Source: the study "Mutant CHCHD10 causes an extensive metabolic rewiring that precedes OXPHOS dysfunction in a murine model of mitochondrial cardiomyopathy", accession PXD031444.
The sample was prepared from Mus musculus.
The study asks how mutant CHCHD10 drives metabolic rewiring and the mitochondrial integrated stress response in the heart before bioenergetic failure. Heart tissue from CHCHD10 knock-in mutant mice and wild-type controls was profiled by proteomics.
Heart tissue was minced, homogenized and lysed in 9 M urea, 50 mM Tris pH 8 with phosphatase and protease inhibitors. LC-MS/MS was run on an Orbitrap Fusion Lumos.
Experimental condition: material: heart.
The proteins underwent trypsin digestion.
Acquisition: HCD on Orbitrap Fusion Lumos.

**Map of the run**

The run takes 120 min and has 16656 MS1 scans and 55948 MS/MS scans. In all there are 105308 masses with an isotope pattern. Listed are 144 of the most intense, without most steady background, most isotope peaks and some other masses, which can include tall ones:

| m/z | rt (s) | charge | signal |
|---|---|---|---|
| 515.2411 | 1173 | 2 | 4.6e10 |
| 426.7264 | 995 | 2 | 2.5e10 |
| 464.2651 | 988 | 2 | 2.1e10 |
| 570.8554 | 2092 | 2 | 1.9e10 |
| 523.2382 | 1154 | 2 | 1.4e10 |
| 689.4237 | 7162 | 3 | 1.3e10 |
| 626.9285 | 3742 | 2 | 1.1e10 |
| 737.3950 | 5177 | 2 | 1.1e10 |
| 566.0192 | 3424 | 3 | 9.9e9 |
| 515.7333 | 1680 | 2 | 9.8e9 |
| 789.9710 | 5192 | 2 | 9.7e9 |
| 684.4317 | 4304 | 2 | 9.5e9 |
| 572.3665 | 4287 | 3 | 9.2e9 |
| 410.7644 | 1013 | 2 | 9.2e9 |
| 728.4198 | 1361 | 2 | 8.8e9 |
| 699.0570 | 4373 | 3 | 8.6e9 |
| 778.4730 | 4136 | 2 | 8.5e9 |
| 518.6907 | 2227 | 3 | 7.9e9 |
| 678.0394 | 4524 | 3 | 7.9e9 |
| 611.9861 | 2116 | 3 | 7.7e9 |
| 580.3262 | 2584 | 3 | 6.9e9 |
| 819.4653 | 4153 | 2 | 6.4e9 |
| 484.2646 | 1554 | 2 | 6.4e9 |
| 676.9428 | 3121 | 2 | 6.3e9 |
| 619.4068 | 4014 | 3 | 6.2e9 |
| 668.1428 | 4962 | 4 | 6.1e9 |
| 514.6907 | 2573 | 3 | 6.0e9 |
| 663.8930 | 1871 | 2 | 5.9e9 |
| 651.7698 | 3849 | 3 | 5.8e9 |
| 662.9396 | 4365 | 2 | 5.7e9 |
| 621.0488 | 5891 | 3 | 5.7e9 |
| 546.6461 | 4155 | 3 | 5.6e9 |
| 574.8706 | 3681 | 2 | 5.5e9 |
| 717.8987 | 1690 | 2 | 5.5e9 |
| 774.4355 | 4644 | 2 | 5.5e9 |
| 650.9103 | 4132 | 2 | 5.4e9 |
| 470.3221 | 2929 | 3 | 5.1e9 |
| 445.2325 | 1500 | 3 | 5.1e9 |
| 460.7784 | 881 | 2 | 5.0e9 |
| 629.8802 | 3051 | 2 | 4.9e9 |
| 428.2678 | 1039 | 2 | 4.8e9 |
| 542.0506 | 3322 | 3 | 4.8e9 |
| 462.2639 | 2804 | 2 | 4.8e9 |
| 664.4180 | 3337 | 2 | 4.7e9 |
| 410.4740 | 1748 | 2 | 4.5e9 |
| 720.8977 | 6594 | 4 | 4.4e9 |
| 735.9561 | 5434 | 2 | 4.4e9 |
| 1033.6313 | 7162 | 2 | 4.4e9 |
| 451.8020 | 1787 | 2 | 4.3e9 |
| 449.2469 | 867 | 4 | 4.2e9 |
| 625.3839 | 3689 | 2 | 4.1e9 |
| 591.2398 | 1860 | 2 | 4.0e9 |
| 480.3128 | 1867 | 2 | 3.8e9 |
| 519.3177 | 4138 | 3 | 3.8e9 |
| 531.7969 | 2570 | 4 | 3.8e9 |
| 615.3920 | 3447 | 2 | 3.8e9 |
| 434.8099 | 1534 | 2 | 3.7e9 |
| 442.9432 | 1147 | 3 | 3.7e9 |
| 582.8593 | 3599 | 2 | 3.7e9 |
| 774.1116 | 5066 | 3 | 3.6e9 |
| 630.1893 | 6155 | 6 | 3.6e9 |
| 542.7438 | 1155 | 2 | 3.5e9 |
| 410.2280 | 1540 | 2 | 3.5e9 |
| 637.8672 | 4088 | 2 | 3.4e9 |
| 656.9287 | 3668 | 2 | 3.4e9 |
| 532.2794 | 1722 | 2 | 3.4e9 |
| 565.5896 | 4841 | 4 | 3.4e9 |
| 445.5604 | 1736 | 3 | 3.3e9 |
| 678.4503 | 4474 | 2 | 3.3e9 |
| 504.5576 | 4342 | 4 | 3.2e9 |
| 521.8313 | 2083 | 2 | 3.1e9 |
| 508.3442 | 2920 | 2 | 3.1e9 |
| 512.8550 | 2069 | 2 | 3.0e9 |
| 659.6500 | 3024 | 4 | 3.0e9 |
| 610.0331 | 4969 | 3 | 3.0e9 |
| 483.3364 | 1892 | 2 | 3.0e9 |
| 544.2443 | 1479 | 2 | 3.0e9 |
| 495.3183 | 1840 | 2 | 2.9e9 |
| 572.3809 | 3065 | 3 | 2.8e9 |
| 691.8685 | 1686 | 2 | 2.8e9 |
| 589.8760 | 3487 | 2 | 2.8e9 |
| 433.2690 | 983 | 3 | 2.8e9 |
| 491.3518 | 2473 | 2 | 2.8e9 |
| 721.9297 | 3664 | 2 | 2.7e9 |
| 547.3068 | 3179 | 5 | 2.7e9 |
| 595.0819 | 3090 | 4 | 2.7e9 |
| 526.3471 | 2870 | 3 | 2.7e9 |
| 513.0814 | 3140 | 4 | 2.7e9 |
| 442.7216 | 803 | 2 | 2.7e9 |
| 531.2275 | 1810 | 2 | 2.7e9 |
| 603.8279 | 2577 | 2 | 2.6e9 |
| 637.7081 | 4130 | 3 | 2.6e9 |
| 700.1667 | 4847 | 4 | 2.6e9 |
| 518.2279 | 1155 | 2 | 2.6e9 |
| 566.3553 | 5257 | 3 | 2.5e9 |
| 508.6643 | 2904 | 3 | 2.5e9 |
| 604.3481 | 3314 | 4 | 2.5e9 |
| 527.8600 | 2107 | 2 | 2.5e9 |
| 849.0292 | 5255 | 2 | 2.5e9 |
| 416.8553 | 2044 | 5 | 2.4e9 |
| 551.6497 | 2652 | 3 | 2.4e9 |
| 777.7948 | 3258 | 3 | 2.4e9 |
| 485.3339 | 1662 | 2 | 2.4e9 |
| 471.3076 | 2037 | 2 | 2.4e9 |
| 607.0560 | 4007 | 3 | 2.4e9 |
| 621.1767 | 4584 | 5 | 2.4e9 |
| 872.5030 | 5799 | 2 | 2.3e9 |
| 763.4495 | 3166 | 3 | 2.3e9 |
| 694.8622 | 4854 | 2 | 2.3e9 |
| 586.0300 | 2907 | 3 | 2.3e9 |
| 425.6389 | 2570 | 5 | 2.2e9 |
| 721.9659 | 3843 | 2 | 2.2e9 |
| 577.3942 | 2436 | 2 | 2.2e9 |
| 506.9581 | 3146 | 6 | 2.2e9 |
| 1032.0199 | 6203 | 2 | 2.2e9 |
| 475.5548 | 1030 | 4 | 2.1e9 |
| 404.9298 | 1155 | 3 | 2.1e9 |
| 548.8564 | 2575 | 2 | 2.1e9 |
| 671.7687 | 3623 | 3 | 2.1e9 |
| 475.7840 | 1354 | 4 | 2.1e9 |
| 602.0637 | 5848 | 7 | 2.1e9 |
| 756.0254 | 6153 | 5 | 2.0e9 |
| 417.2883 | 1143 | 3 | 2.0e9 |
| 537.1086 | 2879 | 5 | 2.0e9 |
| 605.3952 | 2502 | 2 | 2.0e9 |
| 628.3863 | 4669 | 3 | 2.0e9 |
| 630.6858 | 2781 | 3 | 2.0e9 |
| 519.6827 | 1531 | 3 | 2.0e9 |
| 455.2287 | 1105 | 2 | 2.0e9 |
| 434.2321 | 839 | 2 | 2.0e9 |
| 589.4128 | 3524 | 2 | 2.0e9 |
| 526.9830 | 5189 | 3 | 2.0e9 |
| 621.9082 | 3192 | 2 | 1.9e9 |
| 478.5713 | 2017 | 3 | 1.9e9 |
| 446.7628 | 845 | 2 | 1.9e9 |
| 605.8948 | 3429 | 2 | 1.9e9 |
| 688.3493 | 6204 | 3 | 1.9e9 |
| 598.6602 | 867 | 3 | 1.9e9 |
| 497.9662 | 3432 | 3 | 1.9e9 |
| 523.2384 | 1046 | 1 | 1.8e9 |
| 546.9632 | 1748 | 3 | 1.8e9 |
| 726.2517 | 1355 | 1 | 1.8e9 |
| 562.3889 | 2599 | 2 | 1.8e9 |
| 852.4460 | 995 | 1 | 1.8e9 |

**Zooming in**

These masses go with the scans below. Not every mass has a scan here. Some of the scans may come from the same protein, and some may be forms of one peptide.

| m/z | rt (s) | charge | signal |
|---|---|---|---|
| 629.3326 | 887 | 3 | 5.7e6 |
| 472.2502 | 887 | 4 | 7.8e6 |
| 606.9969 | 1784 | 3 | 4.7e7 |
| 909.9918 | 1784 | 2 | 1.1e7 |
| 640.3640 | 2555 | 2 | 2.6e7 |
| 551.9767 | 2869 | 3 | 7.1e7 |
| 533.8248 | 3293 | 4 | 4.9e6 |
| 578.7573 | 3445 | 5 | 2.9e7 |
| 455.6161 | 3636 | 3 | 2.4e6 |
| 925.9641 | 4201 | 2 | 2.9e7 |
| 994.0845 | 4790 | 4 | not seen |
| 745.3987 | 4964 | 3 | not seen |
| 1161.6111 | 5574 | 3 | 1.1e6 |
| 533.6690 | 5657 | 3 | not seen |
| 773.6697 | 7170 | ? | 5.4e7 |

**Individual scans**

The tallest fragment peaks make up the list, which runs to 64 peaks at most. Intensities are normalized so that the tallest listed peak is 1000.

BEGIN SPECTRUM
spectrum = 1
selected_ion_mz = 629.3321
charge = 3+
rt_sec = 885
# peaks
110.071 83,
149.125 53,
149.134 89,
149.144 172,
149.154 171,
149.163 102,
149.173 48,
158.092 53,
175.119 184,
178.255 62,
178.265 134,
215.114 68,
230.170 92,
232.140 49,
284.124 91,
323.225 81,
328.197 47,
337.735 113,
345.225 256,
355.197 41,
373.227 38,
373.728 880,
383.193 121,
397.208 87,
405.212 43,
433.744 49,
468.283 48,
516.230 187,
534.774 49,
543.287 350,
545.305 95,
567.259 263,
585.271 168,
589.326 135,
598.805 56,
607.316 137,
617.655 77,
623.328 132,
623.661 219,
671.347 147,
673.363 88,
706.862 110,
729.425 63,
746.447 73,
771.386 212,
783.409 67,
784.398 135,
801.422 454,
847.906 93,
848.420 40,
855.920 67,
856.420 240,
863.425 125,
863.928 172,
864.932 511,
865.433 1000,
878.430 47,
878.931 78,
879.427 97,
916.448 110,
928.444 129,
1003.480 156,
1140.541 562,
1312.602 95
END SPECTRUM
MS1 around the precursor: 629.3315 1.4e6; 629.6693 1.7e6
Suggested sequence: (tmtpro)-LRGDHSDQQAELGR
Probability correct: 99%
Explained peaks:
110.071  imm(H)
158.092  y1-NH3
175.119  y1
215.114  y2-NH3
232.140  y2
328.197  y3-NH3
345.225  y3
373.728  b4++
433.744  b5-NH3++
534.774  b7-NH3++
543.287  b7++
545.305  y5
598.805  b8-NH3++
607.316  b8++
623.328  precursor-H2O+++
623.661  precursor-NH3+++
671.347  b9++
673.363  y6
706.862  b10++
729.425  b4-NH3
746.447  b4
771.386  b11++
783.409  y7-H2O
784.398  y7-NH3
801.422  y7
916.448  y8
1003.480  y9
1140.541  y10

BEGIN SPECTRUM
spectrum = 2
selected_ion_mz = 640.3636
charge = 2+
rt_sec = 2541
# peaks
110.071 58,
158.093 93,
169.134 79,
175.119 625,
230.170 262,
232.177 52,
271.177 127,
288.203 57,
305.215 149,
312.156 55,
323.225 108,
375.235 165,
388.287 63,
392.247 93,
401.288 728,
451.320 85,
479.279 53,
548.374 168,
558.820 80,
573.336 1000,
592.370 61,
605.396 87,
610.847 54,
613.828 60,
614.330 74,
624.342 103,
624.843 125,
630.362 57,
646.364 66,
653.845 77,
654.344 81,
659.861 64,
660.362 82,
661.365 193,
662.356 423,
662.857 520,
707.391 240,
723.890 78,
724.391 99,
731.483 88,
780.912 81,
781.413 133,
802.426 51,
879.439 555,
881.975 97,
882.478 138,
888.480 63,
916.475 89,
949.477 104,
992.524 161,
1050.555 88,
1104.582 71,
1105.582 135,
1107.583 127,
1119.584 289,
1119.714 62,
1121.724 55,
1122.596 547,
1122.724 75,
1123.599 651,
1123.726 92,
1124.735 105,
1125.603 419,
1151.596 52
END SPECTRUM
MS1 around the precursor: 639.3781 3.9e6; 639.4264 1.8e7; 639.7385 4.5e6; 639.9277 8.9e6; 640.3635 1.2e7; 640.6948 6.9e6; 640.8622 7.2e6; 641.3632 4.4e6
Suggested sequence: (tmtpro)-SSLDGDIIR
Probability correct: 99%
Explained peaks:
158.093  y1-NH3
175.119  y1
271.177  y2-NH3
288.203  y2
305.215  tag ion
392.247  b1
401.288  y3
479.279  b2
573.336  y5
707.391  b4
879.439  b6
888.480  y8
992.524  b7

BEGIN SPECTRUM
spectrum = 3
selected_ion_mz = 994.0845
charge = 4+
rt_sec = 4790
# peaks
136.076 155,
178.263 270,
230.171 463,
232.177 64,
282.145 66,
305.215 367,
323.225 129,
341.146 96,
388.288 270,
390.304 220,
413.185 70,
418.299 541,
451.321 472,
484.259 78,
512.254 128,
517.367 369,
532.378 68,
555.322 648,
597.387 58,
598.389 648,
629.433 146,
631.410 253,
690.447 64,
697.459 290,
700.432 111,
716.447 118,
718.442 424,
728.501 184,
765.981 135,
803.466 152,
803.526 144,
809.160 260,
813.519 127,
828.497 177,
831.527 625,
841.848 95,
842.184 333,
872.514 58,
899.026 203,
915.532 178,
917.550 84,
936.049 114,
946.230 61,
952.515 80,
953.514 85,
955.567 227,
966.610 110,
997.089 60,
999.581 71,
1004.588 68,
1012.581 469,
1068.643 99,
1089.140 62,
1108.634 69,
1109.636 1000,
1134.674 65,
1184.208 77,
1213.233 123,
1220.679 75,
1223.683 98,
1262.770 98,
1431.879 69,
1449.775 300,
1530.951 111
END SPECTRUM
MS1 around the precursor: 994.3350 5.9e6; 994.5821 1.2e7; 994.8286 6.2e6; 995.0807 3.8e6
Suggested sequence: (tmtpro)-LVNSLYPEGSK(tmtpro)PVK(tmtpro)VPENPPSMVFK(tmtpro)
Probability correct: 99%
Explained peaks:
136.076  imm(Y)
282.145  internal PPS
305.215  tag ion
341.146  internal PEN
390.304  a1
413.185  internal PPSM
418.299  b1
451.321  y1
512.254  internal PPSMV
517.367  b2
532.378  internal VK(tmtpro)
555.322  y7++
598.389  y2
629.433  internal K(tmtpro)PV
631.410  b3
690.447  a4
697.459  y3
700.432  b4-H2O
718.442  b4
728.501  internal PVK(tmtpro)V
809.160  b14+++
813.519  b5-H2O
828.497  y4
831.527  b5
842.184  b15+++
899.026  b11++
915.532  y5
917.550  b17+++
955.567  b18+++
997.089  b13++
1012.581  y6
1089.140  y14++
1109.636  y7
1213.233  b14++
1220.679  b8
1223.683  y8
1262.770  b15++
1449.775  y10

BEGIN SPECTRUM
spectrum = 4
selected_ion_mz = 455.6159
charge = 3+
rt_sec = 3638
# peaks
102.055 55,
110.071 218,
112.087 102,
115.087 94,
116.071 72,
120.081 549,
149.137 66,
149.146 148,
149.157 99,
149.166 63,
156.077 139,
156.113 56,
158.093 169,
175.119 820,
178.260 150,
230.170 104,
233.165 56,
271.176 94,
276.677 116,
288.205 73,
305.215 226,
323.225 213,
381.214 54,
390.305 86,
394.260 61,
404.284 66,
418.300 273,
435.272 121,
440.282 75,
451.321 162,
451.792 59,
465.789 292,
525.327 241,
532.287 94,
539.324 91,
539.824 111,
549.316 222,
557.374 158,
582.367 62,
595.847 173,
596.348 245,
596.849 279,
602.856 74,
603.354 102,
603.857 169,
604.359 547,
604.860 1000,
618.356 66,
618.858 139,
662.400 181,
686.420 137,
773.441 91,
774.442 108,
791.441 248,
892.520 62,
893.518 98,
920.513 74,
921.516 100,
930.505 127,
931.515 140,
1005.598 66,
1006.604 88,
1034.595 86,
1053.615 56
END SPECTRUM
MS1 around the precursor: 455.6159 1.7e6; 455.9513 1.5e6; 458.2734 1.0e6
Suggested sequence: (tmtpro)-LRELNFLR
Probability correct: 99%
Explained peaks:
102.055  imm(E)
112.087  imm(R-NH3)
120.081  imm(F)
158.093  y1-NH3
175.119  y1
271.176  y2-NH3
288.205  y2
305.215  tag ion
390.305  a1
418.300  b1
435.272  y3
465.789  b5++
532.287  y4-NH3
539.324  b6++
539.824  b6++ 13C
549.316  y4
557.374  b2-NH3
662.400  y5
686.420  b3-NH3
791.441  y6

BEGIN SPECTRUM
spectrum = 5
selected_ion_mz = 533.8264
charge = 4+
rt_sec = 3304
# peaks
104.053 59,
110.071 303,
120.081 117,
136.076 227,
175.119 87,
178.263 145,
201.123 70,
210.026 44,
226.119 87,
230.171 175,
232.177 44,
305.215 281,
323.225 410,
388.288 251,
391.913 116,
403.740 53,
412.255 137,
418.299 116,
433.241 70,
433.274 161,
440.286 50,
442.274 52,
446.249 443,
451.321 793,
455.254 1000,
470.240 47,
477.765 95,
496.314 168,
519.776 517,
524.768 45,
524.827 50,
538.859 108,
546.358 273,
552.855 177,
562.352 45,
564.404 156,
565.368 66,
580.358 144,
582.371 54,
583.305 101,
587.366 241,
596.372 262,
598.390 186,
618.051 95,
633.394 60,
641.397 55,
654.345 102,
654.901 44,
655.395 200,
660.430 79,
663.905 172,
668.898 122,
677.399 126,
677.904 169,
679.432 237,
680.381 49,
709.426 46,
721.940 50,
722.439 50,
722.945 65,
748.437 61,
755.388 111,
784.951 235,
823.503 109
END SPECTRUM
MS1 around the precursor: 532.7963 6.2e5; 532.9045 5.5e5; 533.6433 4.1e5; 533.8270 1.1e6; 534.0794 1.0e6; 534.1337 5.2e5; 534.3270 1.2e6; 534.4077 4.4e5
Suggested sequence: (tmtpro)-QLMAEK(tmtpro)PQFK(tmtpro)
Probability correct: 99%
Explained peaks:
104.053  imm(M)
120.081  imm(F)
305.215  tag ion
403.740  y4-NH3++
412.255  y4++
433.274  b1
451.321  y1
546.358  b2
598.390  y2
633.394  internal AEK(tmtpro)
655.395  b6++
677.399  b3
709.426  y3-NH3
748.437  b4
823.503  y4

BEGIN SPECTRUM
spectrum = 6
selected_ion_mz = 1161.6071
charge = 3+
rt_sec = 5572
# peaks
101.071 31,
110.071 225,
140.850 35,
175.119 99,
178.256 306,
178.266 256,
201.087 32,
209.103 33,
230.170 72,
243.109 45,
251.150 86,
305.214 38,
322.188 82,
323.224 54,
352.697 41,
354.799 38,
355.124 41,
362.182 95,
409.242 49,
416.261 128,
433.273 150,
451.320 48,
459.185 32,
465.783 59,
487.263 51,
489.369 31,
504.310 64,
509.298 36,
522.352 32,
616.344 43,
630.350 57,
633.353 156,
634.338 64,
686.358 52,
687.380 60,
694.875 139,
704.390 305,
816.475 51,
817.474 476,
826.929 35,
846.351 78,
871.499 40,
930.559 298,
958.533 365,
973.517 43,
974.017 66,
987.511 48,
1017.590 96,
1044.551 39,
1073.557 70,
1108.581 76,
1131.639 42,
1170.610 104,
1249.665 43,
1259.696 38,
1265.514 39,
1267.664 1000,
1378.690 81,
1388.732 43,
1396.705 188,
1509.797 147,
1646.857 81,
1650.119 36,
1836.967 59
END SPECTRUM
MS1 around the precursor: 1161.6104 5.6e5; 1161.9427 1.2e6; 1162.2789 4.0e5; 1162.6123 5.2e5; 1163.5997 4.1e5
Suggested sequence: (tmtpro)-QAEAILSNQEYTLAHLEPPDSLAAAEAGIR
Probability correct: 99%
Explained peaks:
101.071  imm(Q)
110.071  imm(H)
175.119  y1
201.087  internal AE
209.103  internal AH
243.109  internal NQ
251.150  internal HL
305.214  tag ion
322.188  internal LAH
416.261  y4
433.273  b1
459.185  internal SNQE
504.310  b2
616.344  y6
633.353  b3
634.338  y13++
687.380  y7
704.390  b4
817.474  b5
871.499  y9
930.559  b6
958.533  y10
987.511  b15++
1017.590  b7
1073.557  y11
1108.581  b17++
1131.639  b8
1170.610  y12
1249.665  y13-H2O
1259.696  b9
1267.664  y13
1378.690  y14-H2O
1388.732  b10
1396.705  y14
1509.797  y15
1646.857  y16
1836.967  b14

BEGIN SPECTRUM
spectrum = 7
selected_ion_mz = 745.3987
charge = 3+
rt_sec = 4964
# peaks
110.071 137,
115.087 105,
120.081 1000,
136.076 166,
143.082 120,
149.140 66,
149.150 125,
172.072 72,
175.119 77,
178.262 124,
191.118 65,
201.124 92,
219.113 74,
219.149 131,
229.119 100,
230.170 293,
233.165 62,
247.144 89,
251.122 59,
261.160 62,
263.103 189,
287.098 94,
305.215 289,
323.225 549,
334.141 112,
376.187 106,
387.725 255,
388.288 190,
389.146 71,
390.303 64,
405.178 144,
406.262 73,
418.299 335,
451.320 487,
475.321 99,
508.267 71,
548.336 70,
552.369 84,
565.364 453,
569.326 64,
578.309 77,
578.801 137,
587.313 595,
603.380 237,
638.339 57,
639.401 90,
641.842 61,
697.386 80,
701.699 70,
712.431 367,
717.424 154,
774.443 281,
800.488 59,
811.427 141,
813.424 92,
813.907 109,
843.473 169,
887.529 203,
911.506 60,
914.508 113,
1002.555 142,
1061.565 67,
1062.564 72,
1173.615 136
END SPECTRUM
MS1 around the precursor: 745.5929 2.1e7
Suggested sequence: (tmtpro)-LGQNGLDNGFAMFNK(tmtpro)
Probability correct: 99%
Explained peaks:
120.081  imm(F)
172.072  internal NG
191.118  internal FA-CO
201.124  internal LD-CO
219.113  internal FA
229.119  internal LD
287.098  internal DNG
305.215  tag ion
390.303  a1
418.299  b1
451.320  y1
475.321  b2
548.336  y2-NH3
565.364  y2
603.380  b3
712.431  y3
717.424  b4
774.443  b5
843.473  y4
887.529  b6
914.508  y5
1002.555  b7
1173.615  b9

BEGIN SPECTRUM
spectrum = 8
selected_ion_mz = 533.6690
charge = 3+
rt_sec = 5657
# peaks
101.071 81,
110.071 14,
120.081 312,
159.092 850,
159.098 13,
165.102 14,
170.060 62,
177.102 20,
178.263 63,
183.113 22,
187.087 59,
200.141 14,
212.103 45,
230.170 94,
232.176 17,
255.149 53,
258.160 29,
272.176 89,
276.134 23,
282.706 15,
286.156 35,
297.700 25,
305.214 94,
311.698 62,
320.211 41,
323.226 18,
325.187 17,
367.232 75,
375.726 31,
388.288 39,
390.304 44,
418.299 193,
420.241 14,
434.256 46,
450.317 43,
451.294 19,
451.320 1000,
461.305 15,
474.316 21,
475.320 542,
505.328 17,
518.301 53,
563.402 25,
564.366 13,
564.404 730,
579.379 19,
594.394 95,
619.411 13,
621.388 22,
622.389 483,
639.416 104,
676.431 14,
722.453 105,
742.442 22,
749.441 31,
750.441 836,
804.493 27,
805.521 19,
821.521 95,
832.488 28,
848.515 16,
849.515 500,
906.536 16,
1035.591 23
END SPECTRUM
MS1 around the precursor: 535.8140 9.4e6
Suggested sequence: (tmtpro)-LGFQVWLK(tmtpro)
Probability correct: 99%
Explained peaks:
101.071  imm(Q)
120.081  imm(F)
159.092  imm(W)
258.160  internal VW-CO
276.134  internal FQ
282.706  y2++
286.156  internal VW
305.214  tag ion
367.232  y3-NH3++
390.304  a1
418.299  b1
451.320  y1
475.320  b2
564.404  y2
594.394  a3
622.389  b3
722.453  a4
750.441  b4
821.521  a5
832.488  b5-NH3
849.515  b5
1035.591  b6

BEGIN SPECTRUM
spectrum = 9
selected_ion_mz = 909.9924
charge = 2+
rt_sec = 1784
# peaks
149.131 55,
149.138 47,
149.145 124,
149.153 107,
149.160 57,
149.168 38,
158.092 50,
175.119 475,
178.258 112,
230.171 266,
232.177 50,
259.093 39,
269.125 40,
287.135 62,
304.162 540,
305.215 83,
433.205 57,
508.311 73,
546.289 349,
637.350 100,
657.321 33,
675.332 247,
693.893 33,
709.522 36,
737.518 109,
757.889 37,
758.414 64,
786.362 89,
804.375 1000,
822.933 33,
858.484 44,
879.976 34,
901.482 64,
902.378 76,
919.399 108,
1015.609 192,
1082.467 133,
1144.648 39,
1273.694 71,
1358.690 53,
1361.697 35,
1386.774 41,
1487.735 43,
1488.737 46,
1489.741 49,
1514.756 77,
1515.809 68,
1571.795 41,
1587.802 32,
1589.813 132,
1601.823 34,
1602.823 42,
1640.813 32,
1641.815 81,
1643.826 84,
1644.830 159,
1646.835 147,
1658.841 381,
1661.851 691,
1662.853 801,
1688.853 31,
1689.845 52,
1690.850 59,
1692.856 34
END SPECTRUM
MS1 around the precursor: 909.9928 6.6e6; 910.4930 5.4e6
Suggested sequence: (tmtpro)-K(tmtpro)YDEELEER
Probability correct: 99%
Explained peaks:
158.092  y1-NH3
175.119  y1
259.093  internal EE
287.135  y2-NH3
304.162  y2
305.215  tag ion
433.205  y3
546.289  y4
637.350  b5++
657.321  y5-H2O
675.332  y5
693.893  b6++
709.522  a1
737.518  b1
758.414  b7++
786.362  y6-H2O
804.375  y6
822.933  b8++
901.482  precursor-NH3++
902.378  y7-NH3
919.399  y7
1015.609  b3
1082.467  y8
1144.648  b4
1273.694  b5
1386.774  b6
1515.809  b7

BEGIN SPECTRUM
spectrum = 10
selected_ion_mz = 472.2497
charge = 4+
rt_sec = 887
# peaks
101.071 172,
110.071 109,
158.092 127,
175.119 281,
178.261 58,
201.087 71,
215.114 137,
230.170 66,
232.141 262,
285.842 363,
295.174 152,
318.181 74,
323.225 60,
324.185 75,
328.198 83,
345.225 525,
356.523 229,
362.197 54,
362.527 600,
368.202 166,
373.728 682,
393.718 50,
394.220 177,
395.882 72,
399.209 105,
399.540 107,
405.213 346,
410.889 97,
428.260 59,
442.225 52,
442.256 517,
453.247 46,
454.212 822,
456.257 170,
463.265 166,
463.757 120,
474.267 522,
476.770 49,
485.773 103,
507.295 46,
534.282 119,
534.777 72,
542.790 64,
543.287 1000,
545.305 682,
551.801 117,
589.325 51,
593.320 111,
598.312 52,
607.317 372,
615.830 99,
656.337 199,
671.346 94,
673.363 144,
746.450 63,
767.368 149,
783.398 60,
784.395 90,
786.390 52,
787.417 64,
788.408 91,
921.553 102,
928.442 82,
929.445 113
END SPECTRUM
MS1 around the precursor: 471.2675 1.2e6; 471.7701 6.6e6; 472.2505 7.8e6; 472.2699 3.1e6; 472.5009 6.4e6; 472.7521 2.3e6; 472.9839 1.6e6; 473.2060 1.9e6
The same neutral mass as scan 1, in a different charge state and at about the same time. Recurring here: that scan's b7++, b8++, b9++, y1, y2, y3, y5 and y6.
Suggested sequence: (tmtpro)-LRGDHSDQQAELGR
Probability correct: 99%
Explained peaks:
101.071  imm(Q)
110.071  imm(H)
158.092  y1-NH3
175.119  y1
201.087  internal AE
215.114  y2-NH3
232.141  y2
295.174  b5+++
324.185  b6+++
328.198  y3-NH3
345.225  y3
362.527  b7+++
373.728  b4++
405.213  b8+++
442.256  b5++
456.257  y4-H2O
474.267  y4
476.770  b6-H2O++
485.773  b6++
534.282  b7-H2O++
534.777  b7-NH3++
543.287  b7++
545.305  y5
598.312  b8-H2O++
607.317  b8++
656.337  y6-NH3
671.346  b9++
673.363  y6
746.450  b4
784.395  y7-NH3

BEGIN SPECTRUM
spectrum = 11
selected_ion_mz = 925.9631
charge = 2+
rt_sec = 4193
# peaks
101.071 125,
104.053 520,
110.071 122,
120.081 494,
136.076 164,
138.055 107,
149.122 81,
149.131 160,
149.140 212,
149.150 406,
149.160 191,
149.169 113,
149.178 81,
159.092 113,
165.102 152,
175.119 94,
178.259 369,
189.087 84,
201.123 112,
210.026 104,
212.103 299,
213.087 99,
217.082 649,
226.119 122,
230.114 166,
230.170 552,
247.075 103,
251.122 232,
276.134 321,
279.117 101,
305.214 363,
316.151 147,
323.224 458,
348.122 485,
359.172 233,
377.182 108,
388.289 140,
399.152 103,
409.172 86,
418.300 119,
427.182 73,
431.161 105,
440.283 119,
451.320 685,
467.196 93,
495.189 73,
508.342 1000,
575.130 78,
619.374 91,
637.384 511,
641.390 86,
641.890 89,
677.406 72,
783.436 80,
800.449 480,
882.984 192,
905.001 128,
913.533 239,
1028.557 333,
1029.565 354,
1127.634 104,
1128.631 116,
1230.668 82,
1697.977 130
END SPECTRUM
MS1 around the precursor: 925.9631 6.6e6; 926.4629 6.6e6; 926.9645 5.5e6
Suggested sequence: TDMFQTVDLYEGK(tmtpro)
Probability correct: 99%
Explained peaks:
101.071  imm(Q)
104.053  imm(M)
120.081  imm(F)
136.076  imm(Y)
189.087  a2
201.123  internal TV
212.103  internal QT-H2O
217.082  b2
230.114  internal QT
247.075  internal DM
251.122  internal MF-CO
276.134  internal FQ
279.117  internal MF
305.214  tag ion
316.151  internal TVD
348.122  b3
359.172  internal FQT-H2O
377.182  internal FQT
451.320  y1
467.196  a4
495.189  b4
508.342  y2
619.374  y3-H2O
637.384  y3
800.449  y4
913.533  y5
1028.557  y6
1029.565  y6 13C
1127.634  y7
1128.631  y7 13C

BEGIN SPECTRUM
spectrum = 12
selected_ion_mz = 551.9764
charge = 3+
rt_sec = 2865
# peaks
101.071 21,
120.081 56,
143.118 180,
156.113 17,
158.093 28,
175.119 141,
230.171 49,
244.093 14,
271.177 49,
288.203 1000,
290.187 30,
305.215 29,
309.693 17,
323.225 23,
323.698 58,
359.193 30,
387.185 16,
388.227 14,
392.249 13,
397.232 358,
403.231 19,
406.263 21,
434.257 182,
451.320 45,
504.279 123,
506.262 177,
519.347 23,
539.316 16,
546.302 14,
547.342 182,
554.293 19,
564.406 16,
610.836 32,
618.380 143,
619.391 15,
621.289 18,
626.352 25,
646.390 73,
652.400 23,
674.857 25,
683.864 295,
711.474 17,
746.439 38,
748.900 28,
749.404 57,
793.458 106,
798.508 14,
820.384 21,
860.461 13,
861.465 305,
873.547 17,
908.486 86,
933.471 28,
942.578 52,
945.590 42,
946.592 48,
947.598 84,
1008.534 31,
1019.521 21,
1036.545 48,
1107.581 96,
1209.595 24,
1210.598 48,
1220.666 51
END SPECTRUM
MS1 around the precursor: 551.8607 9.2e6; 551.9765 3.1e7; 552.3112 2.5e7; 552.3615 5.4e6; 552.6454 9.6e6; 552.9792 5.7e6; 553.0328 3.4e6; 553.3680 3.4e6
Suggested sequence: (tmtpro)-EALQYFYFLR
Probability correct: 35%
Other possibilities: something else - 65%
Explained peaks:
101.071  imm(Q)
120.081  imm(F)
158.093  y1-NH3
175.119  y1
271.177  y2-NH3
288.203  y2
305.215  tag ion
406.263  a1
434.257  b1
546.302  precursor-NH3+++
618.380  b3
746.439  b4

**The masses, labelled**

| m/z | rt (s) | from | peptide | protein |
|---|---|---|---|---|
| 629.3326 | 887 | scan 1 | (tmtpro)-LRGDHSDQQAELGR | Acox3 |
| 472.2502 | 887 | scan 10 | (tmtpro)-LRGDHSDQQAELGR | Acox3 |
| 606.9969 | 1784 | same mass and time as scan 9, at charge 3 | (tmtpro)-K(tmtpro)YDEELEER | Tagln |
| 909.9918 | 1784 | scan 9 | (tmtpro)-K(tmtpro)YDEELEER | Tagln |
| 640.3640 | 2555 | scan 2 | (tmtpro)-SSLDGDIIR | Lnpep |
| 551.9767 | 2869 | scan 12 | (tmtpro)-EALQYFYFLR (only a guess) | Nup93, if the peptide is right |
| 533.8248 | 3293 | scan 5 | (tmtpro)-QLMAEK(tmtpro)PQFK(tmtpro) | Sptb |
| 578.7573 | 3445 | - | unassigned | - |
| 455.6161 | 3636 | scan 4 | (tmtpro)-LRELNFLR | Acox3 |
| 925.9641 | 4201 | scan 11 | TDMFQTVDLYEGK(tmtpro) | Tagln |
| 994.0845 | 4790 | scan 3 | (tmtpro)-LVNSLYPEGSK(tmtpro)PVK(tmtpro)VPENPPSMVFK(tmtpro) | Tagln |
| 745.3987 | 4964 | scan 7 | (tmtpro)-LGQNGLDNGFAMFNK(tmtpro) | Acox3 |
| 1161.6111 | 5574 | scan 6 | (tmtpro)-QAEAILSNQEYTLAHLEPPDSLAAAEAGIR | Sptb |
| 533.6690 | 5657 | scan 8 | (tmtpro)-LGFQVWLK(tmtpro) | Tagln |
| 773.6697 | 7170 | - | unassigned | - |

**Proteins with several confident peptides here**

- Scans 1, 4, 7 and 10: 3 peptides of Peroxisomal acyl-coenzyme A oxidase 3 (Acox3, Q9EPL9). These scans cover residues 74-81, 251-265 and 385-398 of its 700 residues.
- Scans 3, 8, 9 and 11: 4 peptides of Transgelin (Tagln, P37804). These scans cover residues 21-29, 50-57, 65-89 and 109-121 of its 201 residues.
- Scans 5 and 6: 2 peptides of Spectrin beta chain, erythrocytic (Sptb, P15508). These scans cover residues 1171-1200 and 1330-1339 of its 2128 residues.